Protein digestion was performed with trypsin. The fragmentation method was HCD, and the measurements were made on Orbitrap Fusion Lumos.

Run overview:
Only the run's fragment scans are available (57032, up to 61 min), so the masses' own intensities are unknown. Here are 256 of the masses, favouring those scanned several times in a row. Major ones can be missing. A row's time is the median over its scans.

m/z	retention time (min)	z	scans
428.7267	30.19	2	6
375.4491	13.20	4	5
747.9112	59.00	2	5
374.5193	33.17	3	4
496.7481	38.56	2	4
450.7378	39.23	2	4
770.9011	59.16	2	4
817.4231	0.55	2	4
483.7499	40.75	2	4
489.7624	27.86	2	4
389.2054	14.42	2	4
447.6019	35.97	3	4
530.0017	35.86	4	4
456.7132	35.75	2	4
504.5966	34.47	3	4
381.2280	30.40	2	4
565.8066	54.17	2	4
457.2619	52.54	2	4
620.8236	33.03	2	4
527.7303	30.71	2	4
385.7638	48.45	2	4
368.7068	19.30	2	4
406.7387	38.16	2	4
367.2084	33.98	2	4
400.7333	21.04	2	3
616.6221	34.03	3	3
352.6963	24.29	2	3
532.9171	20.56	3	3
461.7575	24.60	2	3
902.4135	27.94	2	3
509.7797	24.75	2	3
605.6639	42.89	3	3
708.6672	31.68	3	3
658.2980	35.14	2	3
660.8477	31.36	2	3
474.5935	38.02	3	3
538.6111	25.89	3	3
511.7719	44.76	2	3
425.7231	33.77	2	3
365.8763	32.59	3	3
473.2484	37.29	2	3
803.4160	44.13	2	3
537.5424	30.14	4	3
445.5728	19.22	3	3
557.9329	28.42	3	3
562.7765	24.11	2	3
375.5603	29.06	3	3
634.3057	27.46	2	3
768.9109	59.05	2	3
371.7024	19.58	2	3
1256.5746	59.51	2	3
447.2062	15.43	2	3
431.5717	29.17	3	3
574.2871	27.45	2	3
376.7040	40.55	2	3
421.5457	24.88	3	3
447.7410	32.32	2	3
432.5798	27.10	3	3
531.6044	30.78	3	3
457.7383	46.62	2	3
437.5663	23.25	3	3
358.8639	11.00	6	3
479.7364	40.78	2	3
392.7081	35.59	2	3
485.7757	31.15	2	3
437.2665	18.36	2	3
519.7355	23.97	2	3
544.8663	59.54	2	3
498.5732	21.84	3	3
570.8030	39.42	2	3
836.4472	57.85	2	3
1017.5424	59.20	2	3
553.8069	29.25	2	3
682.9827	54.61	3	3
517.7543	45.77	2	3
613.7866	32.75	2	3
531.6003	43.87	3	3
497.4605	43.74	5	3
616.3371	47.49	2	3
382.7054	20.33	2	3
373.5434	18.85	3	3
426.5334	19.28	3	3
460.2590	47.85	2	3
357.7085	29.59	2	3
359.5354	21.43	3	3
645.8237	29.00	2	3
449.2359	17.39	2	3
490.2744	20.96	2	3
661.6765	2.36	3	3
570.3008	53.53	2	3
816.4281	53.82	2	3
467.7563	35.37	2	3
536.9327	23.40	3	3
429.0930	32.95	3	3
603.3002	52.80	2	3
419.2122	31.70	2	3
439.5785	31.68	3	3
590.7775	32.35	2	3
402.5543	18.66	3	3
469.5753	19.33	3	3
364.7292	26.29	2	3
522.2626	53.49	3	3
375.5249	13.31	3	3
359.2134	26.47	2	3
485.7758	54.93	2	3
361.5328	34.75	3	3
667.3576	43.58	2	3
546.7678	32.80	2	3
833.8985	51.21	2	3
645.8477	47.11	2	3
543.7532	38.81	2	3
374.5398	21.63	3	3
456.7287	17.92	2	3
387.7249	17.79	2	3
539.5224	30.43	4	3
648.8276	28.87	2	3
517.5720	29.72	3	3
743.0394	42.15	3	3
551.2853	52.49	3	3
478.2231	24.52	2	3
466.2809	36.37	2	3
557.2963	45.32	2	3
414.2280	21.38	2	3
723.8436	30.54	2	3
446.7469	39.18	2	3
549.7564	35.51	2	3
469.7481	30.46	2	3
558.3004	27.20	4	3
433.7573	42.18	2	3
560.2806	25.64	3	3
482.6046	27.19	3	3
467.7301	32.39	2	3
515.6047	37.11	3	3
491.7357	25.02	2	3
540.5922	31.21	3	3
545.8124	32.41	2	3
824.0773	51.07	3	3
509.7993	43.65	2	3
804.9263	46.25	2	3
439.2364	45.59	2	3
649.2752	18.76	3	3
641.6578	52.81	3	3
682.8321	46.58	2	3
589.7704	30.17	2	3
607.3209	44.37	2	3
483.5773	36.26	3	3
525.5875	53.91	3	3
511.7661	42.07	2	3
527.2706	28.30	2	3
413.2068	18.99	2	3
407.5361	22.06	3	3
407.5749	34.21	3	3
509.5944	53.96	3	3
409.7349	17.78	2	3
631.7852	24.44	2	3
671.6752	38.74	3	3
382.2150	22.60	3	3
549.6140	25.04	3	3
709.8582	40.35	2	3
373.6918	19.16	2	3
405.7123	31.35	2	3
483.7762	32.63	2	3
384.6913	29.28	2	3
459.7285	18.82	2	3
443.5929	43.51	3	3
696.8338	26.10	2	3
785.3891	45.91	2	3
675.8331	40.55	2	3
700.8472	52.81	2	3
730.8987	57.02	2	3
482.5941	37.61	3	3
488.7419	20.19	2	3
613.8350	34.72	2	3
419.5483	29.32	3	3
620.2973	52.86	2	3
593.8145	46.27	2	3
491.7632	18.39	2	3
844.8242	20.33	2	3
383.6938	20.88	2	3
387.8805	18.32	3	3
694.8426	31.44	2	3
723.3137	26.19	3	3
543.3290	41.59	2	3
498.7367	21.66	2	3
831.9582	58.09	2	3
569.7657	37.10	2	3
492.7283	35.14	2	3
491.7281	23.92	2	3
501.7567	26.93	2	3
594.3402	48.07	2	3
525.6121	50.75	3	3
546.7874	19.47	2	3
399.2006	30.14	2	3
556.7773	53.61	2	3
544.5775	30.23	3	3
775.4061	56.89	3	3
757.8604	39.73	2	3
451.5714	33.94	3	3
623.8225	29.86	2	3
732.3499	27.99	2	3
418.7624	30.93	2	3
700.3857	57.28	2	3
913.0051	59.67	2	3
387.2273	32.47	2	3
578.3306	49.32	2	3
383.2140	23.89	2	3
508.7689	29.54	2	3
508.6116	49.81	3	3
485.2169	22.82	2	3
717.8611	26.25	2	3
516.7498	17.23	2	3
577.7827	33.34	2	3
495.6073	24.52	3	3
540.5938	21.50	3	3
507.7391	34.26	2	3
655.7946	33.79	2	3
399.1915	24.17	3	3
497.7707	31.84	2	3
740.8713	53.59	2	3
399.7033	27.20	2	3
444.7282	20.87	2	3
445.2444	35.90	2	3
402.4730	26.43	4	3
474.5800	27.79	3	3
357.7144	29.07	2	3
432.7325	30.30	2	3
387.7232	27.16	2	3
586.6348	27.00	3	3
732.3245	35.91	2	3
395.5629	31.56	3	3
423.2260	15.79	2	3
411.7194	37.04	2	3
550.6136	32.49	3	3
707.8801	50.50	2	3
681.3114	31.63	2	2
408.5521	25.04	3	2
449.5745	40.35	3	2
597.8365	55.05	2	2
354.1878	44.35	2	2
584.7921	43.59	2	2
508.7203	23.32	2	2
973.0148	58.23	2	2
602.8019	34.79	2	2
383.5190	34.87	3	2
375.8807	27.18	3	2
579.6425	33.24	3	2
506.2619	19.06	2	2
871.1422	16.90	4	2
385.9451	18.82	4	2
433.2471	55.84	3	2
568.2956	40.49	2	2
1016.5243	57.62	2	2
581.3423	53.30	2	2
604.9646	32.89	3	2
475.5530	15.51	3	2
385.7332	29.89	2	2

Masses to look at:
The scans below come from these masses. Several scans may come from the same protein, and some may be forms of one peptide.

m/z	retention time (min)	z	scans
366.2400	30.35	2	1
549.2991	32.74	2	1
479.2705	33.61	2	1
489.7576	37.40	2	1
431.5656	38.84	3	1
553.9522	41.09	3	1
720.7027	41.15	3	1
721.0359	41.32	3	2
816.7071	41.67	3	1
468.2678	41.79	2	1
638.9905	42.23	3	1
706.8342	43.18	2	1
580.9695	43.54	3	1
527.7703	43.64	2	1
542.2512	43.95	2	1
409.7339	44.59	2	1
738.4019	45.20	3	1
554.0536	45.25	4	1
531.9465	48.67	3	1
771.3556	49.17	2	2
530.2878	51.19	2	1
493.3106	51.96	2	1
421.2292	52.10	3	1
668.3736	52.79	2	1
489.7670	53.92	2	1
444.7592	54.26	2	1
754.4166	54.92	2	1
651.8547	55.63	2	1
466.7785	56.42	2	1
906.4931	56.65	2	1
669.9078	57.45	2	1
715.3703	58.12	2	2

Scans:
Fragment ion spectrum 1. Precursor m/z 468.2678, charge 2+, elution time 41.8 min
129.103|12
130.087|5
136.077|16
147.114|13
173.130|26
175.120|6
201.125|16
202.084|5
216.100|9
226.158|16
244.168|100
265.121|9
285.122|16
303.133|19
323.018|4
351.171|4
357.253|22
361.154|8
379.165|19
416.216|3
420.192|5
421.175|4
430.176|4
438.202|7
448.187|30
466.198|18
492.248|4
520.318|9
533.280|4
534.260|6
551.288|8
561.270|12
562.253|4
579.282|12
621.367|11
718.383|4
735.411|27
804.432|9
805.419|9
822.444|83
Peptide: ISNTYLPK, 0.99
Peak labels:
129.103|12 (y1-18)
130.087|5 (y1-17)
136.077|16 (Imm-Y)
147.114|13 (y1)
173.130|26 (a2)
175.120|6 (none)
201.125|16 (b2)
202.084|5 (internal SN)
216.100|9 (internal NT)
226.158|16 (y2-18)
244.168|100 (y2)
265.121|9 (internal TY)
285.122|16 (internal SNT-18)
303.133|19 (internal SNT)
323.018|4 (none)
351.171|4 (none)
357.253|22 (y3)
361.154|8 (internal NTY-18)
379.165|19 (internal NTY)
416.216|3 (b4)
420.192|5 (none)
421.175|4 (none)
430.176|4 (none)
438.202|7 (none)
448.187|30 (none)
466.198|18 (internal SNTY)
492.248|4 (internal NTYL)
520.318|9 (y4)
533.280|4 (none)
534.260|6 (none)
551.288|8 (a5)
561.270|12 (b5-18)
562.253|4 (b5-17)
579.282|12 (b5)
621.367|11 (y5)
718.383|4 (y6-17)
735.411|27 (y6)
804.432|9 (y7-18)
805.419|9 (y7-17)
822.444|83 (y7)

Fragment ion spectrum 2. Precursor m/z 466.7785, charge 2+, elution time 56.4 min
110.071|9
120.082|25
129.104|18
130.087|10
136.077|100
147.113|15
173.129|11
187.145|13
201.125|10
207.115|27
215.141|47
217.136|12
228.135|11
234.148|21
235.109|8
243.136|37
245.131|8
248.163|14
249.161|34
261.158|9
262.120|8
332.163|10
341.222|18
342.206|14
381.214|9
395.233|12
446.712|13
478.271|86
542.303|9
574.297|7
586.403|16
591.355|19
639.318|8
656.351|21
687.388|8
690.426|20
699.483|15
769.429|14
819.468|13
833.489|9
Peptide: LEVLPFSK, 0.99
Peak labels:
110.071|9 (none)
120.082|25 (Imm-F)
129.104|18 (y1-18)
130.087|10 (y1-17)
136.077|100 (none)
147.113|15 (y1)
173.129|11 (none)
187.145|13 (none)
201.125|10 (none)
207.115|27 (internal FS-28)
215.141|47 (a2)
217.136|12 (internal PF-28)
228.135|11 (none)
234.148|21 (y2)
235.109|8 (internal FS)
243.136|37 (b2)
245.131|8 (internal PF)
248.163|14 (none)
249.161|34 (none)
261.158|9 (none)
262.120|8 (none)
332.163|10 (internal PFS)
341.222|18 (none)
342.206|14 (b3)
381.214|9 (y3)
395.233|12 (none)
446.712|13 (none)
478.271|86 (y4)
542.303|9 (none)
574.297|7 (none)
586.403|16 (none)
591.355|19 (y5)
639.318|8 (none)
656.351|21 (none)
687.388|8 (none)
690.426|20 (y6)
699.483|15 (none)
769.429|14 (none)
819.468|13 (y7)
833.489|9 (none)

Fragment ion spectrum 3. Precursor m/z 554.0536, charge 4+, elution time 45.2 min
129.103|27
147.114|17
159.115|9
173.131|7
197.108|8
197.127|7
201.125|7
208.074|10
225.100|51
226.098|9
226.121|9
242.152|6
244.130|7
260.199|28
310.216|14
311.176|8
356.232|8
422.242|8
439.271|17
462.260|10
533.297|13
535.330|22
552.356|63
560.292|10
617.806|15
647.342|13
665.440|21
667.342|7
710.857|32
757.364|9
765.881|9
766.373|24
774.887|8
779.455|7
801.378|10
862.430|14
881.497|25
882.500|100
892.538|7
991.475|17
Peptide: KNPVLLQSVDKENTNASDLK, 0.99
Peak labels:
129.103|27 (y1-18)
147.114|17 (y1)
159.115|9 (none)
173.131|7 (none)
197.108|8 (none)
197.127|7 (none)
201.125|7 (none)
208.074|10 (none)
225.100|51 (none)
226.098|9 (none)
226.121|9 (b2-17)
242.152|6 (internal LQ)
244.130|7 (internal DK)
260.199|28 (y2)
310.216|14 (internal PVL)
311.176|8 (internal NPV)
356.232|8 (none)
422.242|8 (b4-17)
439.271|17 (b4)
462.260|10 (y4)
533.297|13 (y5)
535.330|22 (b5-17)
552.356|63 (b5)
560.292|10 (y10^2)
617.806|15 (y11^2)
647.342|13 (y6)
665.440|21 (b6)
667.342|7 (y12^2)
710.857|32 (y13^2)
757.364|9 (none)
765.881|9 (y14-18^2)
766.373|24 (y14-17^2)
774.887|8 (y14^2)
779.455|7 (none)
801.378|10 (none)
862.430|14 (y8)
881.497|25 (none)
882.500|100 (none)
892.538|7 (none)
991.475|17 (y9)

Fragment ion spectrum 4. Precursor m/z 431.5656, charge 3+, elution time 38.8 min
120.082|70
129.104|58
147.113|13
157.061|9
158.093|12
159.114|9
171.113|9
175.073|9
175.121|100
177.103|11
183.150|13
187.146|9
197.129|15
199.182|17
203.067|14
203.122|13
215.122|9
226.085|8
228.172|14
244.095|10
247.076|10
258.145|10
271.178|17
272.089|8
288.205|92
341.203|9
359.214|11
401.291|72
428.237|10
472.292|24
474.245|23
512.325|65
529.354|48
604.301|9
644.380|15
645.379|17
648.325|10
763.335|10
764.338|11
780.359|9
Peptide: KVMDSSDQLIR at M+1, 0.99
Peak labels:
120.082|70 (none)
129.104|58 (none)
147.113|13 (none)
157.061|9 (internal SS-18)
158.093|12 (y1-17)
159.114|9 (none)
171.113|9 (none)
175.073|9 (internal SS)
175.121|100 (y1)
177.103|11 (none)
183.150|13 (none)
187.146|9 (none)
197.129|15 (none)
199.182|17 (none)
203.067|14 (internal DS)
203.122|13 (none)
215.122|9 (none)
226.085|8 (none)
228.172|14 (b2)
244.095|10 (internal DQ)
247.076|10 (internal MD)
258.145|10 (none)
271.178|17 (y2-17)
272.089|8 (none)
288.205|92 (y2)
341.203|9 (b3-18)
359.214|11 (b3)
401.291|72 (y3)
428.237|10 (none)
472.292|24 (none)
474.245|23 (b4)
512.325|65 (y4-17)
529.354|48 (y4)
604.301|9 (none)
644.380|15 (y5)
645.379|17 (y5 M+1)
648.325|10 (none)
763.335|10 (b7)
764.338|11 (b7 M+1)
780.359|9 (none)

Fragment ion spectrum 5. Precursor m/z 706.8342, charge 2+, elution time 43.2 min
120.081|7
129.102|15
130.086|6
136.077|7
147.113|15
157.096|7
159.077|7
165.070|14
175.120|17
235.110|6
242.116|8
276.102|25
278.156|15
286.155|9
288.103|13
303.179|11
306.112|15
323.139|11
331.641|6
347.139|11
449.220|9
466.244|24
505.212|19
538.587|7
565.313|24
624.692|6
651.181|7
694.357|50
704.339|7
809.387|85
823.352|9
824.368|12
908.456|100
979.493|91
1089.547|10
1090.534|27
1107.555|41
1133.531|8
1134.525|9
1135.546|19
Peptide: SAM[+15.9949]QAVDEVYQR, 0.99
Peak labels:
120.081|7 (none)
129.102|15 (none)
130.086|6 (none)
136.077|7 (Imm-Y)
147.113|15 (none)
157.096|7 (none)
159.077|7 (b2)
165.070|14 (none)
175.120|17 (y1)
235.110|6 (none)
242.116|8 (b3-64)
276.102|25 (internal M[+15.9949]Q)
278.156|15 (none)
286.155|9 (y2-17)
288.103|13 (b3-18)
303.179|11 (y2)
306.112|15 (b3)
323.139|11 (none)
331.641|6 (none)
347.139|11 (internal AM[+15.9949]Q)
449.220|9 (y3-17)
466.244|24 (y3)
505.212|19 (b5)
538.587|7 (none)
565.313|24 (y4)
624.692|6 (none)
651.181|7 (none)
694.357|50 (y5)
704.339|7 (none)
809.387|85 (y6)
823.352|9 (none)
824.368|12 (none)
908.456|100 (y7)
979.493|91 (y8)
1089.547|10 (y9-18)
1090.534|27 (y9-17)
1107.555|41 (y9)
1133.531|8 (none)
1134.525|9 (none)
1135.546|19 (none)

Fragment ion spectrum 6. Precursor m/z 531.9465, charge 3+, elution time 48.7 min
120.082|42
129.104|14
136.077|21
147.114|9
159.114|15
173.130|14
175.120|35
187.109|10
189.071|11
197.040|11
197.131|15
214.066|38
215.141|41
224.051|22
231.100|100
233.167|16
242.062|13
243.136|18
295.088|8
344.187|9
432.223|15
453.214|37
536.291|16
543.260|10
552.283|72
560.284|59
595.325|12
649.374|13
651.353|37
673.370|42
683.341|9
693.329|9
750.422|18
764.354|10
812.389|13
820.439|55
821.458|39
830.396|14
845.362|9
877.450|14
Peptide: Q[+0.9840]LNKTDELVVYDR, 0.95
Peak labels:
120.082|42 (none)
129.104|14 (none)
136.077|21 (Imm-Y)
147.114|9 (none)
159.114|15 (none)
173.130|14 (none)
175.120|35 (y1)
187.109|10 (none)
189.071|11 (none)
197.040|11 (none)
197.131|15 (none)
214.066|38 (none)
215.141|41 (a2)
224.051|22 (none)
231.100|100 (none)
233.167|16 (none)
242.062|13 (none)
243.136|18 (b2)
295.088|8 (none)
344.187|9 (none)
432.223|15 (none)
453.214|37 (y3)
536.291|16 (none)
543.260|10 (none)
552.283|72 (y4)
560.284|59 (none)
595.325|12 (none)
649.374|13 (none)
651.353|37 (y5)
673.370|42 (none)
683.341|9 (b6-18)
693.329|9 (none)
750.422|18 (none)
764.354|10 (none)
812.389|13 (b7-18)
820.439|55 (none)
821.458|39 (none)
830.396|14 (b7)
845.362|9 (none)
877.450|14 (none)

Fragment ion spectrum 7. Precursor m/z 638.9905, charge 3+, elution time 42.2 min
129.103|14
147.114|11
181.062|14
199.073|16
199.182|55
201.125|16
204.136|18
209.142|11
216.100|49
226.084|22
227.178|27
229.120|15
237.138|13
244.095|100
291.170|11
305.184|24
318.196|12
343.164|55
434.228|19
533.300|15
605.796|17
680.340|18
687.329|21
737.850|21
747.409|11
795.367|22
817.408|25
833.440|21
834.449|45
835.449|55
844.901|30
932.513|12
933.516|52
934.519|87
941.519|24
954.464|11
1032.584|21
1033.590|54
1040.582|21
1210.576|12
Peptide: IIVDTYGGAAHHGGGAFSGK, 0.99
Peak labels:
129.103|14 (y1-18)
147.114|11 (y1)
181.062|14 (none)
199.073|16 (none)
199.182|55 (a2)
201.125|16 (none)
204.136|18 (y2)
209.142|11 (none)
216.100|49 (none)
226.084|22 (none)
227.178|27 (b2)
229.120|15 (none)
237.138|13 (none)
244.095|100 (none)
291.170|11 (y3)
305.184|24 (none)
318.196|12 (none)
343.164|55 (none)
434.228|19 (none)
533.300|15 (none)
605.796|17 (y14^2)
680.340|18 (y8)
687.329|21 (y15^2)
737.850|21 (y16^2)
747.409|11 (none)
795.367|22 (y17^2)
817.408|25 (y9)
833.440|21 (none)
834.449|45 (none)
835.449|55 (none)
844.901|30 (y18^2)
932.513|12 (none)
933.516|52 (none)
934.519|87 (none)
941.519|24 (none)
954.464|11 (y10)
1032.584|21 (none)
1033.590|54 (none)
1040.582|21 (none)
1210.576|12 (y14)

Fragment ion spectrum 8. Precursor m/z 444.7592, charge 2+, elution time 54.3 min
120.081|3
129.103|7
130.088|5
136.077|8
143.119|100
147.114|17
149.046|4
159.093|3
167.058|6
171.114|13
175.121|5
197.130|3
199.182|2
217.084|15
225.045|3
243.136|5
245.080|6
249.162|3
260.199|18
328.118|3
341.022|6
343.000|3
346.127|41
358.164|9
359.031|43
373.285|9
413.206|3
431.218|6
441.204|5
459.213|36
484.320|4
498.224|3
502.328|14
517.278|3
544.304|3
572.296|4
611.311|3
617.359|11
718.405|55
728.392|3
Peptide: GITDELIK, 0.99
Peak labels:
120.081|3 (none)
129.103|7 (y1-18)
130.088|5 (y1-17)
136.077|8 (none)
143.119|100 (a2)
147.114|17 (y1)
149.046|4 (none)
159.093|3 (none)
167.058|6 (none)
171.114|13 (b2)
175.121|5 (none)
197.130|3 (none)
199.182|2 (none)
217.084|15 (internal TD)
225.045|3 (none)
243.136|5 (internal EL)
245.080|6 (internal DE)
249.162|3 (none)
260.199|18 (y2)
328.118|3 (internal TDE-18)
341.022|6 (none)
343.000|3 (none)
346.127|41 (internal TDE)
358.164|9 (internal DEL)
359.031|43 (none)
373.285|9 (y3)
413.206|3 (none)
431.218|6 (none)
441.204|5 (none)
459.213|36 (internal ITDE)
484.320|4 (y4-18)
498.224|3 (b5-18)
502.328|14 (y4)
517.278|3 (none)
544.304|3 (none)
572.296|4 (none)
611.311|3 (b6-18)
617.359|11 (y5)
718.405|55 (y6)
728.392|3 (none)

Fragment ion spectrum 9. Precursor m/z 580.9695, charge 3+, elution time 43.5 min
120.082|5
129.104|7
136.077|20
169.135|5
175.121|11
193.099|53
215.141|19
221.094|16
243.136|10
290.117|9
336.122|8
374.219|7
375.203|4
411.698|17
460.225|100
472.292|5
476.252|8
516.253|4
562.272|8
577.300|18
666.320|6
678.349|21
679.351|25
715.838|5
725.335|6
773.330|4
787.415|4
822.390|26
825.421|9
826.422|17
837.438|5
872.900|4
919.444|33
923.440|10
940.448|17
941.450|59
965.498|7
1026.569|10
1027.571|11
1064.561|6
Peptide: IENDDKPENTLTVPR, 0.90
Peak labels:
120.082|5 (none)
129.104|7 (none)
136.077|20 (none)
169.135|5 (none)
175.121|11 (y1)
193.099|53 (none)
215.141|19 (a2)
221.094|16 (none)
243.136|10 (b2)
290.117|9 (none)
336.122|8 (none)
374.219|7 (none)
375.203|4 (none)
411.698|17 (none)
460.225|100 (none)
472.292|5 (y4)
476.252|8 (none)
516.253|4 (none)
562.272|8 (none)
577.300|18 (none)
666.320|6 (none)
678.349|21 (none)
679.351|25 (none)
715.838|5 (none)
725.335|6 (none)
773.330|4 (none)
787.415|4 (none)
822.390|26 (none)
825.421|9 (none)
826.422|17 (none)
837.438|5 (none)
872.900|4 (none)
919.444|33 (none)
923.440|10 (none)
940.448|17 (none)
941.450|59 (none)
965.498|7 (none)
1026.569|10 (y9)
1027.571|11 (y9 M+1)
1064.561|6 (none)

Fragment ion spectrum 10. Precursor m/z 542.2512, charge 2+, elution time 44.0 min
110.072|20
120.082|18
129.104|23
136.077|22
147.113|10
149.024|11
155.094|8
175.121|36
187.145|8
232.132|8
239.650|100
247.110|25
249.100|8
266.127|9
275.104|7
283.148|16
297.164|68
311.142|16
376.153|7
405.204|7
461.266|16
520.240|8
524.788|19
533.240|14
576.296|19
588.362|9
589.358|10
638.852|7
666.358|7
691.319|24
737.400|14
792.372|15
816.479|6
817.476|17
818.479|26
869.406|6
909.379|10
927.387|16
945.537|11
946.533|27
Peptide: [-17.0265]-QYTDDFRR, 0.95
Peak labels:
110.072|20 (none)
120.082|18 (Imm-F)
129.104|23 (none)
136.077|22 (Imm-Y)
147.113|10 (none)
149.024|11 (none)
155.094|8 (none)
175.121|36 (y1)
187.145|8 (none)
232.132|8 (none)
239.650|100 (none)
247.110|25 (a2)
249.100|8 (none)
266.127|9 (none)
275.104|7 (b2)
283.148|16 (none)
297.164|68 (y4^2)
311.142|16 (none)
376.153|7 (b3)
405.204|7 (y6^2)
461.266|16 (y3-17)
520.240|8 (none)
524.788|19 (none)
533.240|14 (prec-18^2)
576.296|19 (y4-17)
588.362|9 (none)
589.358|10 (none)
638.852|7 (none)
666.358|7 (none)
691.319|24 (y5-17)
737.400|14 (none)
792.372|15 (y6-17)
816.479|6 (none)
817.476|17 (none)
818.479|26 (none)
869.406|6 (none)
909.379|10 (b7)
927.387|16 (none)
945.537|11 (none)
946.533|27 (none)

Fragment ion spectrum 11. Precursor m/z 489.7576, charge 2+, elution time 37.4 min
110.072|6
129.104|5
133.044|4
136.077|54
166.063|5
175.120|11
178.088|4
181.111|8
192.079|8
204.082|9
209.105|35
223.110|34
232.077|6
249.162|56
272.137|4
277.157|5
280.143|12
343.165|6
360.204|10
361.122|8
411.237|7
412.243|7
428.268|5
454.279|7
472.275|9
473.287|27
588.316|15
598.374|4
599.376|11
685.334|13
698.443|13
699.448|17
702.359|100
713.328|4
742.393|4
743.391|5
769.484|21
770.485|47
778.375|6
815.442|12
Peptide: YINDLANR, 0.99
Peak labels:
110.072|6 (none)
129.104|5 (none)
133.044|4 (none)
136.077|54 (Imm-Y)
166.063|5 (none)
175.120|11 (y1)
178.088|4 (none)
181.111|8 (none)
192.079|8 (none)
204.082|9 (none)
209.105|35 (none)
223.110|34 (none)
232.077|6 (none)
249.162|56 (a2)
272.137|4 (y2-17)
277.157|5 (b2)
280.143|12 (none)
343.165|6 (internal IND)
360.204|10 (y3)
361.122|8 (none)
411.237|7 (none)
412.243|7 (none)
428.268|5 (none)
454.279|7 (none)
472.275|9 (none)
473.287|27 (y4)
588.316|15 (y5)
598.374|4 (none)
599.376|11 (none)
685.334|13 (y6-17)
698.443|13 (none)
699.448|17 (none)
702.359|100 (y6)
713.328|4 (none)
742.393|4 (none)
743.391|5 (none)
769.484|21 (none)
770.485|47 (none)
778.375|6 (none)
815.442|12 (y7)

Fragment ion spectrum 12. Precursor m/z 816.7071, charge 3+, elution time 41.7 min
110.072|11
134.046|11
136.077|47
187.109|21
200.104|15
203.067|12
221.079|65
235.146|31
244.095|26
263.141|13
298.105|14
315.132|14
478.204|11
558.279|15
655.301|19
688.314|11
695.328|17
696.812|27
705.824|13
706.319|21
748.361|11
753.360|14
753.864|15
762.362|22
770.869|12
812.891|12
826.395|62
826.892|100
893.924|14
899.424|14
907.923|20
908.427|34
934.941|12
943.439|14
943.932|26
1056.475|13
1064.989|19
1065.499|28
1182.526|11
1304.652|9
Peptide: YVGTHEYGHHQTLQYAQDVSD, 0.99
Peak labels:
110.072|11 (Imm-H)
134.046|11 (y1)
136.077|47 (Imm-Y)
187.109|21 (internal VS)
200.104|15 (internal AQ)
203.067|12 (y2-18)
221.079|65 (y2)
235.146|31 (a2)
244.095|26 (internal QD)
263.141|13 (b2)
298.105|14 (none)
315.132|14 (internal AQD)
478.204|11 (none)
558.279|15 (b5)
655.301|19 (b11^2)
688.314|11 (none)
695.328|17 (none)
696.812|27 (b12-18^2)
705.824|13 (b12^2)
706.319|21 (b12^2 M+1)
748.361|11 (none)
753.360|14 (b13-18^2)
753.864|15 (b13-17^2)
762.362|22 (b13^2)
770.869|12 (none)
812.891|12 (none)
826.395|62 (b14^2)
826.892|100 (b14^2 M+1)
893.924|14 (none)
899.424|14 (b15-17^2)
907.923|20 (b15^2)
908.427|34 (b15^2 M+1)
934.941|12 (b16-17^2)
943.439|14 (b16^2)
943.932|26 (none)
1056.475|13 (b18-17^2)
1064.989|19 (b18^2)
1065.499|28 (b18^2 M+1)
1182.526|11 (none)
1304.652|9 (none)

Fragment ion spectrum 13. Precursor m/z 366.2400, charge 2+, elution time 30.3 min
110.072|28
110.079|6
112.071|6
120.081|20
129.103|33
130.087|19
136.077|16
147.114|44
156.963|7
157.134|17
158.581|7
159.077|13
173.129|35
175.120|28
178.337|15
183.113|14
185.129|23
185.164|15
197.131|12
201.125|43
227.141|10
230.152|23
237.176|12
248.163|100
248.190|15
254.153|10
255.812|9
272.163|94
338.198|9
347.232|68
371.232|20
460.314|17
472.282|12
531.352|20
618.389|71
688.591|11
Peptide: ISAIVTK, 0.98
Peak labels:
110.072|28 (none)
110.079|6 (none)
112.071|6 (none)
120.081|20 (none)
129.103|33 (y1-18)
130.087|19 (y1-17)
136.077|16 (none)
147.114|44 (y1)
156.963|7 (none)
157.134|17 (internal AI-28)
158.581|7 (none)
159.077|13 (internal SA)
173.129|35 (a2)
175.120|28 (none)
178.337|15 (none)
183.113|14 (b2-18)
185.129|23 (internal AI)
185.164|15 (none)
197.131|12 (none)
201.125|43 (b2)
227.141|10 (none)
230.152|23 (y2-18)
237.176|12 (none)
248.163|100 (y2)
248.190|15 (none)
254.153|10 (b3-18)
255.812|9 (none)
272.163|94 (b3)
338.198|9 (none)
347.232|68 (y3)
371.232|20 (internal SAIV)
460.314|17 (y4)
472.282|12 (none)
531.352|20 (y5)
618.389|71 (y6)
688.591|11 (none)

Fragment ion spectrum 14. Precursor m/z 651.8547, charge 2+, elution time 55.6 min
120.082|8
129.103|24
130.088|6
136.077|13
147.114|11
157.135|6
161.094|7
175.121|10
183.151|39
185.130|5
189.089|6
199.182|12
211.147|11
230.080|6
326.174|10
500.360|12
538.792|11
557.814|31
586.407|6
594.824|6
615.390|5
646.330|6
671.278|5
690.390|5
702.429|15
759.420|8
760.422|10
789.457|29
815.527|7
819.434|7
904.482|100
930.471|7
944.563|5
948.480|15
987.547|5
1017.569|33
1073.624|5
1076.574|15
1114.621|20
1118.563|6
Peptide: TSPIDSSDVILR, 0.99
Peak labels:
120.082|8 (none)
129.103|24 (none)
130.088|6 (none)
136.077|13 (none)
147.114|11 (none)
157.135|6 (none)
161.094|7 (a2)
175.121|10 (y1)
183.151|39 (internal PI-28)
185.130|5 (none)
189.089|6 (b2)
199.182|12 (none)
211.147|11 (internal PI)
230.080|6 (none)
326.174|10 (internal PID)
500.360|12 (y4)
538.792|11 (none)
557.814|31 (y10^2)
586.407|6 (none)
594.824|6 (none)
615.390|5 (y5)
646.330|6 (none)
671.278|5 (none)
690.390|5 (none)
702.429|15 (y6)
759.420|8 (none)
760.422|10 (none)
789.457|29 (y7)
815.527|7 (none)
819.434|7 (none)
904.482|100 (y8)
930.471|7 (none)
944.563|5 (none)
948.480|15 (none)
987.547|5 (none)
1017.569|33 (y9)
1073.624|5 (none)
1076.574|15 (none)
1114.621|20 (y10)
1118.563|6 (none)

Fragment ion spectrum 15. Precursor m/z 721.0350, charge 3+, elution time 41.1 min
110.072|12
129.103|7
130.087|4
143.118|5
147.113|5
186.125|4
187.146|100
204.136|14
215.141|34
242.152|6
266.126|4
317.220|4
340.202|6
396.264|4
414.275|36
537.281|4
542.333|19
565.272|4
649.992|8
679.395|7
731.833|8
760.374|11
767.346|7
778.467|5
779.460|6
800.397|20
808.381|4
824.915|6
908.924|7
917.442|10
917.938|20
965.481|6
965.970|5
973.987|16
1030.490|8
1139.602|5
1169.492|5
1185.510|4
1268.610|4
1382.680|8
Peptide: TIIGEGAHN[+0.9840]QGTSDVHGAPLGK at M+1, 0.70; alternatively TIIGEGAHNQ[+0.9840]GTSDVHGAPLGK at M+1, 0.15
Peak labels (best match):
110.072|12 (Imm-H)
129.103|7 (y1-18)
130.087|4 (y1-17)
143.118|5 (none)
147.113|5 (y1)
186.125|4 (y2-18)
187.146|100 (a2)
204.136|14 (y2)
215.141|34 (b2)
242.152|6 (none)
266.126|4 (internal GAH)
317.220|4 (y3)
340.202|6 (y7^2)
396.264|4 (y4-18)
414.275|36 (y4)
537.281|4 (none)
542.333|19 (y6)
565.272|4 (none)
649.992|8 (none)
679.395|7 (y7)
731.833|8 (none)
760.374|11 (none)
767.346|7 (none)
778.467|5 (y8)
779.460|6 (none)
800.397|20 (none)
808.381|4 (none)
824.915|6 (none)
908.924|7 (none)
917.442|10 (none)
917.938|20 (none)
965.481|6 (none)
965.970|5 (none)
973.987|16 (none)
1030.490|8 (none)
1139.602|5 (none)
1169.492|5 (none)
1185.510|4 (none)
1268.610|4 (none)
1382.680|8 (none)

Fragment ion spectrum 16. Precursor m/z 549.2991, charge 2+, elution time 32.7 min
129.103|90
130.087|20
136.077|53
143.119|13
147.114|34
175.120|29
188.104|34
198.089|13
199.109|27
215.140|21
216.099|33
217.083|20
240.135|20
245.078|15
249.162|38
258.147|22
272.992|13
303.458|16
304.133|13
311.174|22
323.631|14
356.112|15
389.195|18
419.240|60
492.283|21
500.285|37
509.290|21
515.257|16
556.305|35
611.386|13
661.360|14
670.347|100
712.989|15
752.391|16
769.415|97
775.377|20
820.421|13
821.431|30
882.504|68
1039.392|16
Peptide: NTLVNHPFR, 0.99
Peak labels:
129.103|90 (none)
130.087|20 (none)
136.077|53 (none)
143.119|13 (none)
147.114|34 (none)
175.120|29 (y1)
188.104|34 (a2)
198.089|13 (b2-18)
199.109|27 (none)
215.140|21 (internal TL)
216.099|33 (b2)
217.083|20 (none)
240.135|20 (none)
245.078|15 (none)
249.162|38 (none)
258.147|22 (none)
272.992|13 (none)
303.458|16 (none)
304.133|13 (none)
311.174|22 (b3-18)
323.631|14 (none)
356.112|15 (none)
389.195|18 (none)
419.240|60 (y3)
492.283|21 (y8^2)
500.285|37 (none)
509.290|21 (none)
515.257|16 (none)
556.305|35 (y4)
611.386|13 (none)
661.360|14 (none)
670.347|100 (y5)
712.989|15 (none)
752.391|16 (y6-17)
769.415|97 (y6)
775.377|20 (none)
820.421|13 (none)
821.431|30 (none)
882.504|68 (y7)
1039.392|16 (none)

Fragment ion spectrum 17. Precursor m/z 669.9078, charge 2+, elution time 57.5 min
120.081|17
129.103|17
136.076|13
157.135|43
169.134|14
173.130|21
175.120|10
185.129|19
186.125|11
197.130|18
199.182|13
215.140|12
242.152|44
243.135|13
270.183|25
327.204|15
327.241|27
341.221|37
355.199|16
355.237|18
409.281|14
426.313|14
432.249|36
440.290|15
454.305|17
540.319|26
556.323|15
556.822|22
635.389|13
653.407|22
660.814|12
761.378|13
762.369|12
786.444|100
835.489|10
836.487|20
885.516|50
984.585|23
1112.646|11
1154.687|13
Peptide: AIGLVVPSAVGKLD, 0.90
Peak labels:
120.081|17 (none)
129.103|17 (none)
136.076|13 (none)
157.135|43 (a2)
169.134|14 (internal VP-28)
173.130|21 (none)
175.120|10 (none)
185.129|19 (b2)
186.125|11 (internal GK)
197.130|18 (internal VP)
199.182|13 (none)
215.140|12 (none)
242.152|44 (b3)
243.135|13 (none)
270.183|25 (internal GLV)
327.204|15 (none)
327.241|27 (a4)
341.221|37 (none)
355.199|16 (internal VPSA)
355.237|18 (b4)
409.281|14 (internal LVVP)
426.313|14 (a5)
432.249|36 (y4)
440.290|15 (none)
454.305|17 (b5)
540.319|26 (internal PSAVGK)
556.323|15 (none)
556.822|22 (none)
635.389|13 (none)
653.407|22 (none)
660.814|12 (none)
761.378|13 (none)
762.369|12 (none)
786.444|100 (y8)
835.489|10 (none)
836.487|20 (none)
885.516|50 (y9)
984.585|23 (y10)
1112.646|11 (none)
1154.687|13 (y12)

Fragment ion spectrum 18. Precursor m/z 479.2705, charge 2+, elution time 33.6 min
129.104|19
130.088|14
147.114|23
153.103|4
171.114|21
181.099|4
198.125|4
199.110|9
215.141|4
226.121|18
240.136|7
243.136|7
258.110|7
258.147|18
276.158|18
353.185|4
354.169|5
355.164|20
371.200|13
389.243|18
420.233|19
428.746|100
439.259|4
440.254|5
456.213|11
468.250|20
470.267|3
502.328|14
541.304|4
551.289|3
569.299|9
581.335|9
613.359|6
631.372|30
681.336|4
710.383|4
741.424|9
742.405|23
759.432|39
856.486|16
Peptide: TPQEIIEK, 0.99
Peak labels:
129.104|19 (y1-18)
130.088|14 (y1-17)
147.114|23 (y1)
153.103|4 (none)
171.114|21 (a2)
181.099|4 (b2-18)
198.125|4 (internal PQ-28)
199.110|9 (b2)
215.141|4 (internal EI-28)
226.121|18 (internal PQ)
240.136|7 (none)
243.136|7 (internal EI)
258.110|7 (internal QE)
258.147|18 (y2-18)
276.158|18 (y2)
353.185|4 (none)
354.169|5 (none)
355.164|20 (internal PQE)
371.200|13 (none)
389.243|18 (y3)
420.233|19 (y7-17^2)
428.746|100 (y7^2)
439.259|4 (none)
440.254|5 (none)
456.213|11 (b4)
468.250|20 (internal PQEI)
470.267|3 (prec-18^2)
502.328|14 (y4)
541.304|4 (a5)
551.289|3 (b5-18)
569.299|9 (b5)
581.335|9 (internal PQEII)
613.359|6 (y5-18)
631.372|30 (y5)
681.336|4 (none)
710.383|4 (internal PQEIIE)
741.424|9 (y6-18)
742.405|23 (y6-17)
759.432|39 (y6)
856.486|16 (y7)

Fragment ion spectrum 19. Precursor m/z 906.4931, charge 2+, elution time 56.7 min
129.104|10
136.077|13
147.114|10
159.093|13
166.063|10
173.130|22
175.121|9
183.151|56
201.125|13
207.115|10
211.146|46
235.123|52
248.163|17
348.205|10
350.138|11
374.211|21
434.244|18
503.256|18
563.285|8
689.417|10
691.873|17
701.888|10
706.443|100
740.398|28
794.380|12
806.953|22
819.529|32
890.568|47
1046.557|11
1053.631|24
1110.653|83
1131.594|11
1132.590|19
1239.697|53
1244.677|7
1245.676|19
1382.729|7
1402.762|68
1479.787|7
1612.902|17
Peptide: YAVPHININNLEWTK, 0.90
Peak labels:
129.104|10 (y1-18)
136.077|13 (Imm-Y)
147.114|10 (y1)
159.093|13 (Imm-W)
166.063|10 (none)
173.130|22 (none)
175.121|9 (none)
183.151|56 (none)
201.125|13 (none)
207.115|10 (a2)
211.146|46 (none)
235.123|52 (none)
248.163|17 (y2)
348.205|10 (none)
350.138|11 (none)
374.211|21 (none)
434.244|18 (y3)
503.256|18 (none)
563.285|8 (y4)
689.417|10 (none)
691.873|17 (none)
701.888|10 (none)
706.443|100 (none)
740.398|28 (none)
794.380|12 (none)
806.953|22 (none)
819.529|32 (none)
890.568|47 (none)
1046.557|11 (none)
1053.631|24 (none)
1110.653|83 (none)
1131.594|11 (y9)
1132.590|19 (none)
1239.697|53 (none)
1244.677|7 (y10)
1245.676|19 (none)
1382.729|7 (none)
1402.762|68 (none)
1479.787|7 (none)
1612.902|17 (none)

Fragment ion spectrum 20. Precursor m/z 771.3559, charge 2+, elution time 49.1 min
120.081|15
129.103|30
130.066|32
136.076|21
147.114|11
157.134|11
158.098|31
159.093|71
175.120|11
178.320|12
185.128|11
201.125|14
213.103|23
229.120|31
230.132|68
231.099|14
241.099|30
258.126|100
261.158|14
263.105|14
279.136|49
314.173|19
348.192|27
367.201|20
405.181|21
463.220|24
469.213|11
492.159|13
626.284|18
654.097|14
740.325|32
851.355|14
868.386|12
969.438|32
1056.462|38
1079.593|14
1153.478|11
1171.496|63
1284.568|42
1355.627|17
Peptide: WAIDSTQNYDSNK, 0.99
Peak labels:
120.081|15 (none)
129.103|30 (y1-18)
130.066|32 (none)
136.076|21 (Imm-Y)
147.114|11 (y1)
157.134|11 (internal AI-28)
158.098|31 (none)
159.093|71 (Imm-W)
175.120|11 (none)
178.320|12 (none)
185.128|11 (internal AI)
201.125|14 (internal ID-28)
213.103|23 (none)
229.120|31 (internal ID)
230.132|68 (a2)
231.099|14 (none)
241.099|30 (none)
258.126|100 (b2)
261.158|14 (y2)
263.105|14 (none)
279.136|49 (none)
314.173|19 (none)
348.192|27 (y3)
367.201|20 (none)
405.181|21 (none)
463.220|24 (y4)
469.213|11 (none)
492.159|13 (none)
626.284|18 (y5)
654.097|14 (none)
740.325|32 (y6)
851.355|14 (y7-17)
868.386|12 (y7)
969.438|32 (y8)
1056.462|38 (y9)
1079.593|14 (none)
1153.478|11 (y10-18)
1171.496|63 (y10)
1284.568|42 (y11)
1355.627|17 (y12)

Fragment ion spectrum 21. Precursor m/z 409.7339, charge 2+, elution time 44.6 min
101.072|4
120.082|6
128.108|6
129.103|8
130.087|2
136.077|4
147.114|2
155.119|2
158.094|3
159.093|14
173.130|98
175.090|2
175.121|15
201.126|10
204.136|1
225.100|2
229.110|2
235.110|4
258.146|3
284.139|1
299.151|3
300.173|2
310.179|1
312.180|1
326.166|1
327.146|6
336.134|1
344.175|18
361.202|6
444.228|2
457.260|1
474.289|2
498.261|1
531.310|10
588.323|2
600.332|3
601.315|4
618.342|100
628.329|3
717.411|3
Peptide: TVSGIWR, 0.99
Peak labels:
101.072|4 (none)
120.082|6 (none)
128.108|6 (none)
129.103|8 (none)
130.087|2 (none)
136.077|4 (none)
147.114|2 (none)
155.119|2 (none)
158.094|3 (y1-17)
159.093|14 (Imm-W)
173.130|98 (a2)
175.090|2 (none)
175.121|15 (y1)
201.126|10 (b2)
204.136|1 (none)
225.100|2 (none)
229.110|2 (none)
235.110|4 (none)
258.146|3 (internal SGI)
284.139|1 (none)
299.151|3 (none)
300.173|2 (internal IW)
310.179|1 (none)
312.180|1 (none)
326.166|1 (none)
327.146|6 (none)
336.134|1 (none)
344.175|18 (y2-17)
361.202|6 (y2)
444.228|2 (internal SGIW)
457.260|1 (y3-17)
474.289|2 (y3)
498.261|1 (none)
531.310|10 (y4)
588.323|2 (none)
600.332|3 (y5-18)
601.315|4 (y5-17)
618.342|100 (y5)
628.329|3 (none)
717.411|3 (y6)

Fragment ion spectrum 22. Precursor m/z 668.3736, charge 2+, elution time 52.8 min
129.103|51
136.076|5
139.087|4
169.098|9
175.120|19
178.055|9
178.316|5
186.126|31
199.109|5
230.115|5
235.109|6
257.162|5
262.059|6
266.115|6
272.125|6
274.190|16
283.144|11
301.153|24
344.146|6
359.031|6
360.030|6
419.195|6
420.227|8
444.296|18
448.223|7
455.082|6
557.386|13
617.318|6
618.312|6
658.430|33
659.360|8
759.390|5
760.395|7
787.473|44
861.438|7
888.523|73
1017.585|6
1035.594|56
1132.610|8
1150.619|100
Peptide: GKN[+0.9840]FTETIGIVR, 0.99
Peak labels:
129.103|51 (none)
136.076|5 (none)
139.087|4 (none)
169.098|9 (b2-17)
175.120|19 (y1)
178.055|9 (none)
178.316|5 (none)
186.126|31 (b2)
199.109|5 (none)
230.115|5 (none)
235.109|6 (none)
257.162|5 (y2-17)
262.059|6 (none)
266.115|6 (none)
272.125|6 (none)
274.190|16 (y2)
283.144|11 (b3-18)
301.153|24 (b3)
344.146|6 (none)
359.031|6 (none)
360.030|6 (none)
419.195|6 (none)
420.227|8 (a4)
444.296|18 (y4)
448.223|7 (b4)
455.082|6 (none)
557.386|13 (y5)
617.318|6 (none)
618.312|6 (none)
658.430|33 (y6)
659.360|8 (none)
759.390|5 (none)
760.395|7 (none)
787.473|44 (y7)
861.438|7 (none)
888.523|73 (y8)
1017.585|6 (y9-18)
1035.594|56 (y9)
1132.610|8 (y10-18)
1150.619|100 (y10)

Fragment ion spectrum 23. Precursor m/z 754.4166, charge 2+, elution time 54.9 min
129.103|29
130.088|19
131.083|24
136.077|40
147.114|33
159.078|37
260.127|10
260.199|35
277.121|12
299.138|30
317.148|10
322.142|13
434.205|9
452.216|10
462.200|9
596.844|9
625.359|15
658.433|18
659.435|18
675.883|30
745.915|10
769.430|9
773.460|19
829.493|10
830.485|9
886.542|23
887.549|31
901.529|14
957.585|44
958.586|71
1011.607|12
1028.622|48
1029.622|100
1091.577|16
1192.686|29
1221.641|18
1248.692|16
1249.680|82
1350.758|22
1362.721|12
Peptide: SATGYAAIDRLELK, 0.99
Peak labels:
129.103|29 (y1-18)
130.088|19 (y1-17)
131.083|24 (a2)
136.077|40 (Imm-Y)
147.114|33 (y1)
159.078|37 (b2)
260.127|10 (b3)
260.199|35 (y2)
277.121|12 (none)
299.138|30 (b4-18)
317.148|10 (b4)
322.142|13 (internal TGY)
434.205|9 (none)
452.216|10 (none)
462.200|9 (b5-18)
596.844|9 (none)
625.359|15 (none)
658.433|18 (y5)
659.435|18 (none)
675.883|30 (none)
745.915|10 (none)
769.430|9 (none)
773.460|19 (y6)
829.493|10 (none)
830.485|9 (none)
886.542|23 (y7)
887.549|31 (none)
901.529|14 (none)
957.585|44 (y8)
958.586|71 (none)
1011.607|12 (none)
1028.622|48 (y9)
1029.622|100 (none)
1091.577|16 (none)
1192.686|29 (none)
1221.641|18 (none)
1248.692|16 (none)
1249.680|82 (none)
1350.758|22 (none)
1362.721|12 (none)

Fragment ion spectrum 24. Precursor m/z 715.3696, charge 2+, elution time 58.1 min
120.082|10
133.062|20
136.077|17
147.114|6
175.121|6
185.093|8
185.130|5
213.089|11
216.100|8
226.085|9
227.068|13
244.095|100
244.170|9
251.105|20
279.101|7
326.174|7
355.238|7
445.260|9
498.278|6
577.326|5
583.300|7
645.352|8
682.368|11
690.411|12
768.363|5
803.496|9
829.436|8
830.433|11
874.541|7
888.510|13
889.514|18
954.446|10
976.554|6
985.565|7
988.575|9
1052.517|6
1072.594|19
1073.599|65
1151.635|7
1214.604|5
Peptide: DYYNAIIESTLK, 0.99
Peak labels:
120.082|10 (none)
133.062|20 (none)
136.077|17 (Imm-Y)
147.114|6 (y1)
175.121|6 (none)
185.093|8 (none)
185.130|5 (none)
213.089|11 (none)
216.100|8 (none)
226.085|9 (none)
227.068|13 (none)
244.095|100 (none)
244.170|9 (none)
251.105|20 (a2)
279.101|7 (b2)
326.174|7 (none)
355.238|7 (none)
445.260|9 (none)
498.278|6 (none)
577.326|5 (y5)
583.300|7 (none)
645.352|8 (none)
682.368|11 (none)
690.411|12 (y6)
768.363|5 (none)
803.496|9 (y7)
829.436|8 (none)
830.433|11 (none)
874.541|7 (y8)
888.510|13 (none)
889.514|18 (none)
954.446|10 (none)
976.554|6 (none)
985.565|7 (none)
988.575|9 (y9)
1052.517|6 (none)
1072.594|19 (none)
1073.599|65 (none)
1151.635|7 (y10)
1214.604|5 (none)

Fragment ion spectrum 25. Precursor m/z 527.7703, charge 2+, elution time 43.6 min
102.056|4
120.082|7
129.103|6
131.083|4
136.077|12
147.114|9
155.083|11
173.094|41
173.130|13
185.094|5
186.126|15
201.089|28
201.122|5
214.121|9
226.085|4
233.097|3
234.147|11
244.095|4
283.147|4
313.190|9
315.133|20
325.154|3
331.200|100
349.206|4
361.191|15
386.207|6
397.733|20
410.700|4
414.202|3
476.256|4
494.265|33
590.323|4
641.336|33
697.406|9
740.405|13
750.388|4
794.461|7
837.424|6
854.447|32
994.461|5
Peptide: AENVFYPSK, 0.99
Peak labels:
102.056|4 (Imm-E)
120.082|7 (Imm-F)
129.103|6 (y1-18)
131.083|4 (none)
136.077|12 (Imm-Y)
147.114|9 (y1)
155.083|11 (none)
173.094|41 (a2)
173.130|13 (none)
185.094|5 (internal PS)
186.126|15 (internal NV-28)
201.089|28 (b2)
201.122|5 (none)
214.121|9 (internal NV)
226.085|4 (internal EN-18)
233.097|3 (none)
234.147|11 (y2)
244.095|4 (internal EN)
283.147|4 (none)
313.190|9 (y3-18)
315.133|20 (b3)
325.154|3 (none)
331.200|100 (y3)
349.206|4 (none)
361.191|15 (internal NVF)
386.207|6 (a4)
397.733|20 (none)
410.700|4 (none)
414.202|3 (b4)
476.256|4 (y4-18)
494.265|33 (y4)
590.323|4 (none)
641.336|33 (y5)
697.406|9 (none)
740.405|13 (y6)
750.388|4 (none)
794.461|7 (none)
837.424|6 (y7-17)
854.447|32 (y7)
994.461|5 (none)

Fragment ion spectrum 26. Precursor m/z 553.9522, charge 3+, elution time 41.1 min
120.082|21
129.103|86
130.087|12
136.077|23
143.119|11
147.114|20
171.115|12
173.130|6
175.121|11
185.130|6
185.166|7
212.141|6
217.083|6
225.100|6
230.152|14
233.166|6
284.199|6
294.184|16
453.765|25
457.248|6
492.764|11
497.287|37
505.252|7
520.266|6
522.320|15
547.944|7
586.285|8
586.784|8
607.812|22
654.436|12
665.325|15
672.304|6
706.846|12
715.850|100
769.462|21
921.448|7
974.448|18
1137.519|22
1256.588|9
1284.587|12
Peptide: TKTDTELREEYFK, 0.99
Peak labels:
120.082|21 (Imm-F)
129.103|86 (y1-18)
130.087|12 (y1-17)
136.077|23 (Imm-Y)
143.119|11 (none)
147.114|20 (y1)
171.115|12 (none)
173.130|6 (none)
175.121|11 (none)
185.130|6 (none)
185.166|7 (none)
212.141|6 (b2-18)
217.083|6 (internal TD)
225.100|6 (none)
230.152|14 (b2)
233.166|6 (none)
284.199|6 (none)
294.184|16 (y2)
453.765|25 (none)
457.248|6 (y3)
492.764|11 (y7^2)
497.287|37 (none)
505.252|7 (none)
520.266|6 (y12^3)
522.320|15 (none)
547.944|7 (prec-18^3)
586.285|8 (none)
586.784|8 (none)
607.812|22 (y9^2)
654.436|12 (none)
665.325|15 (y10^2)
672.304|6 (none)
706.846|12 (y11-18^2)
715.850|100 (y11^2)
769.462|21 (none)
921.448|7 (none)
974.448|18 (none)
1137.519|22 (none)
1256.588|9 (none)
1284.587|12 (none)

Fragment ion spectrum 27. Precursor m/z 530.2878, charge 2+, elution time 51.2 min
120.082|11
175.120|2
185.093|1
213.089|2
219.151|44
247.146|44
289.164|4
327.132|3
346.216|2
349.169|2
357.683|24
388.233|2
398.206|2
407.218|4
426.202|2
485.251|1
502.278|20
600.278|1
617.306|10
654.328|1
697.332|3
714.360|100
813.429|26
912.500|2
Peptide: FVVPDNVGGR, 0.99
Peak labels:
120.082|11 (Imm-F)
175.120|2 (y1)
185.093|1 (internal PD-28)
213.089|2 (internal PD)
219.151|44 (a2)
247.146|44 (b2)
289.164|4 (y3)
327.132|3 (internal PDN)
346.216|2 (b3)
349.169|2 (y7-17^2)
357.683|24 (y7^2)
388.233|2 (y4)
398.206|2 (none)
407.218|4 (y8^2)
426.202|2 (internal VPDN)
485.251|1 (y5-17)
502.278|20 (y5)
600.278|1 (y6-17)
617.306|10 (y6)
654.328|1 (b6-18)
697.332|3 (y7-17)
714.360|100 (y7)
813.429|26 (y8)
912.500|2 (y9)

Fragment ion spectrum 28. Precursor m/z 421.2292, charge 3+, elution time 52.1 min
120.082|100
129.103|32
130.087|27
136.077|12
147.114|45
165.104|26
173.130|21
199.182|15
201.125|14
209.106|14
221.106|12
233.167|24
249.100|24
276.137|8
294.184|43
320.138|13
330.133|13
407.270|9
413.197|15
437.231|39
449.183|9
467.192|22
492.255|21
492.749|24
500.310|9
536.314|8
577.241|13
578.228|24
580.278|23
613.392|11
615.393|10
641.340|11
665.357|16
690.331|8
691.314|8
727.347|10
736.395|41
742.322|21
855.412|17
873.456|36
Peptide: LFQHAEEIFK, 0.99
Peak labels:
120.082|100 (Imm-F)
129.103|32 (y1-18)
130.087|27 (y1-17)
136.077|12 (none)
147.114|45 (y1)
165.104|26 (none)
173.130|21 (none)
199.182|15 (none)
201.125|14 (none)
209.106|14 (internal HA)
221.106|12 (none)
233.167|24 (a2)
249.100|24 (none)
276.137|8 (internal FQ)
294.184|43 (y2)
320.138|13 (none)
330.133|13 (internal AEE)
407.270|9 (y3)
413.197|15 (internal FQH)
437.231|39 (y7^2)
449.183|9 (none)
467.192|22 (internal HAEE)
492.255|21 (y8-18^2)
492.749|24 (y8-17^2)
500.310|9 (none)
536.314|8 (y4)
577.241|13 (none)
578.228|24 (none)
580.278|23 (none)
613.392|11 (none)
615.393|10 (none)
641.340|11 (none)
665.357|16 (y5)
690.331|8 (none)
691.314|8 (none)
727.347|10 (none)
736.395|41 (y6)
742.322|21 (none)
855.412|17 (b7)
873.456|36 (y7)

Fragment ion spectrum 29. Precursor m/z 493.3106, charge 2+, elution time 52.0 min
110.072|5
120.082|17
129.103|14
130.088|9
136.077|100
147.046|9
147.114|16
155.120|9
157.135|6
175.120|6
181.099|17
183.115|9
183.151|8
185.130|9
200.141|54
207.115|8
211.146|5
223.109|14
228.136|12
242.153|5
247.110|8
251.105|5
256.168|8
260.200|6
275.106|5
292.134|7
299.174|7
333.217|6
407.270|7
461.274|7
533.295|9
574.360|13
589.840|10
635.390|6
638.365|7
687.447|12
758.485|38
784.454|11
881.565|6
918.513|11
Peptide: NIAIIQSVK, 0.99
Peak labels:
110.072|5 (none)
120.082|17 (none)
129.103|14 (y1-18)
130.088|9 (y1-17)
136.077|100 (none)
147.046|9 (none)
147.114|16 (y1)
155.120|9 (none)
157.135|6 (none)
175.120|6 (none)
181.099|17 (none)
183.115|9 (none)
183.151|8 (none)
185.130|9 (none)
200.141|54 (a2)
207.115|8 (none)
211.146|5 (none)
223.109|14 (none)
228.136|12 (b2)
242.153|5 (none)
247.110|8 (none)
251.105|5 (none)
256.168|8 (none)
260.200|6 (none)
275.106|5 (none)
292.134|7 (none)
299.174|7 (b3)
333.217|6 (y3)
407.270|7 (none)
461.274|7 (y4)
533.295|9 (none)
574.360|13 (y5)
589.840|10 (none)
635.390|6 (b6-18)
638.365|7 (none)
687.447|12 (y6)
758.485|38 (y7)
784.454|11 (none)
881.565|6 (none)
918.513|11 (none)

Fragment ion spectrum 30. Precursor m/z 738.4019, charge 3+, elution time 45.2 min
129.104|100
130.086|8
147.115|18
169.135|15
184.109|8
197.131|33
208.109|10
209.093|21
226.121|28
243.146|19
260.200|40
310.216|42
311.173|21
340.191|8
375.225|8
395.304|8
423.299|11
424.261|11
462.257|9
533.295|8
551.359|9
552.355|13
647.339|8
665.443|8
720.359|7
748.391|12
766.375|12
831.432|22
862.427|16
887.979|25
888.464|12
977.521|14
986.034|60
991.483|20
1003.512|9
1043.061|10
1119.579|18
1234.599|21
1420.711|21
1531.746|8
The same neutral mass as scan 3, in a different charge state and at about the same time. Recurring here: that scan's b6, y1, y2, y4, y5, y6, y8 and y9.
Peptide: KNPVLLQSVDKENTNASDLK, 0.99
Peak labels:
129.104|100 (y1-18)
130.086|8 (y1-17)
147.115|18 (y1)
169.135|15 (internal PV-28)
184.109|8 (none)
197.131|33 (internal PV)
208.109|10 (none)
209.093|21 (none)
226.121|28 (b2-17)
243.146|19 (b2)
260.200|40 (y2)
310.216|42 (internal PVL)
311.173|21 (internal NPV)
340.191|8 (none)
375.225|8 (y3)
395.304|8 (none)
423.299|11 (internal PVLL)
424.261|11 (internal NPVL)
462.257|9 (y4)
533.295|8 (y5)
551.359|9 (internal PVLLQ)
552.355|13 (b5)
647.339|8 (y6)
665.443|8 (b6)
720.359|7 (none)
748.391|12 (y7)
766.375|12 (y14-17^2)
831.432|22 (y15^2)
862.427|16 (y8)
887.979|25 (y16^2)
888.464|12 (none)
977.521|14 (y18-17^2)
986.034|60 (y18^2)
991.483|20 (y9)
1003.512|9 (none)
1043.061|10 (y19^2)
1119.579|18 (y10)
1234.599|21 (y11)
1420.711|21 (y13)
1531.746|8 (y14-17)

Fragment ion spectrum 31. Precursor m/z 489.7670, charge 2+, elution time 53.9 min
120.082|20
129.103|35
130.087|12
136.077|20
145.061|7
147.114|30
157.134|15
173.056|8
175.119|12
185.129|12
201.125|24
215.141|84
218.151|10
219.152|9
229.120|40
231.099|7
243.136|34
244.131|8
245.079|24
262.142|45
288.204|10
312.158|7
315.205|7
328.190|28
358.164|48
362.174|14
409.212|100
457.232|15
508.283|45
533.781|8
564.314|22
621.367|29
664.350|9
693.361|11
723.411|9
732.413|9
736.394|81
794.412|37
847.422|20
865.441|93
Peptide: IEDIVFDK, 0.99
Peak labels:
120.082|20 (Imm-F)
129.103|35 (y1-18)
130.087|12 (y1-17)
136.077|20 (none)
145.061|7 (none)
147.114|30 (y1)
157.134|15 (none)
173.056|8 (none)
175.119|12 (none)
185.129|12 (none)
201.125|24 (internal DI-28)
215.141|84 (a2)
218.151|10 (none)
219.152|9 (none)
229.120|40 (internal DI)
231.099|7 (none)
243.136|34 (b2)
244.131|8 (y2-18)
245.079|24 (internal ED)
262.142|45 (y2)
288.204|10 (none)
312.158|7 (none)
315.205|7 (none)
328.190|28 (internal DIV)
358.164|48 (b3)
362.174|14 (internal VFD)
409.212|100 (y3)
457.232|15 (internal EDIV)
508.283|45 (y4)
533.781|8 (none)
564.314|22 (none)
621.367|29 (y5)
664.350|9 (none)
693.361|11 (none)
723.411|9 (none)
732.413|9 (none)
736.394|81 (y6)
794.412|37 (none)
847.422|20 (y7-18)
865.441|93 (y7)

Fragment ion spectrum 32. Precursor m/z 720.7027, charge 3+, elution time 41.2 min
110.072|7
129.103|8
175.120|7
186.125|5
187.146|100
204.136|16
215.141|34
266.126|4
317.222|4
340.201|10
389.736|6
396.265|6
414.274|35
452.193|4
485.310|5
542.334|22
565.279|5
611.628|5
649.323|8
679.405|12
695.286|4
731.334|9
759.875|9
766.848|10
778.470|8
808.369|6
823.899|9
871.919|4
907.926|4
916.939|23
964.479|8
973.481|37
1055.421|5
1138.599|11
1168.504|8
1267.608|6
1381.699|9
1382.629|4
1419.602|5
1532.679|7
Peptide: TIIGEGAHN[+0.9840]QGTSDVHGAPLGK, 0.50; alternatively TIIGEGAHNQ[+0.9840]GTSDVHGAPLGK, 0.45
Peak labels (best match):
110.072|7 (Imm-H)
129.103|8 (y1-18)
175.120|7 (none)
186.125|5 (y2-18)
187.146|100 (a2)
204.136|16 (y2)
215.141|34 (b2)
266.126|4 (internal GAH)
317.222|4 (y3)
340.201|10 (y7^2)
389.736|6 (y8^2)
396.265|6 (y4-18)
414.274|35 (y4)
452.193|4 (internal AHN[+0.9840]Q)
485.310|5 (y5)
542.334|22 (y6)
565.279|5 (none)
611.628|5 (y19^3)
649.323|8 (y20^3)
679.405|12 (none)
695.286|4 (none)
731.334|9 (none)
759.875|9 (y15^2)
766.848|10 (none)
778.470|8 (y8)
808.369|6 (none)
823.899|9 (y17^2)
871.919|4 (none)
907.926|4 (y19-18^2)
916.939|23 (y19^2)
964.479|8 (y20-18^2)
973.481|37 (y20^2)
1055.421|5 (none)
1138.599|11 (y12)
1168.504|8 (none)
1267.608|6 (b13)
1381.699|9 (none)
1382.629|4 (b14)
1419.602|5 (none)
1532.679|7 (none)

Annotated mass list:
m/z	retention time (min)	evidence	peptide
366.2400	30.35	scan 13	ISAIVTK
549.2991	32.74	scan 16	NTLVNHPFR
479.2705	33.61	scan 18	TPQEIIEK
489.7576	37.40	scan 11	YINDLANR
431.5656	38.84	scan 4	KVMDSSDQLIR at M+1
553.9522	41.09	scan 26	TKTDTELREEYFK
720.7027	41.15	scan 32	TIIGEGAHN[+0.9840]QGTSDVHGAPLGK (site uncertain)
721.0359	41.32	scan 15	TIIGEGAHN[+0.9840]QGTSDVHGAPLGK at M+1 (uncertain)
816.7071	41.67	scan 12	YVGTHEYGHHQTLQYAQDVSD
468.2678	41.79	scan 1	ISNTYLPK
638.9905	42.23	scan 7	IIVDTYGGAAHHGGGAFSGK
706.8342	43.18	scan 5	SAM[+15.9949]QAVDEVYQR
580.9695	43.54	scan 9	IENDDKPENTLTVPR
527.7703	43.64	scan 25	AENVFYPSK
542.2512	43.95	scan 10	[-17.0265]-QYTDDFRR
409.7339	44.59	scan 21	TVSGIWR
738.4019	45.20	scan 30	KNPVLLQSVDKENTNASDLK
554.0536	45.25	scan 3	KNPVLLQSVDKENTNASDLK
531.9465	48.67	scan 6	Q[+0.9840]LNKTDELVVYDR
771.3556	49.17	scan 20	WAIDSTQNYDSNK
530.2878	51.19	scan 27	FVVPDNVGGR
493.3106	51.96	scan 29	NIAIIQSVK
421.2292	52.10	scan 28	LFQHAEEIFK
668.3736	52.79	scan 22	GKN[+0.9840]FTETIGIVR
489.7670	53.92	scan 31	IEDIVFDK
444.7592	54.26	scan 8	GITDELIK
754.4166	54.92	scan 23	SATGYAAIDRLELK
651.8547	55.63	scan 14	TSPIDSSDVILR
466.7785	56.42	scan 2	LEVLPFSK
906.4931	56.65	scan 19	YAVPHININNLEWTK
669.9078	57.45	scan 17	AIGLVVPSAVGKLD
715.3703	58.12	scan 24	DYYNAIIESTLK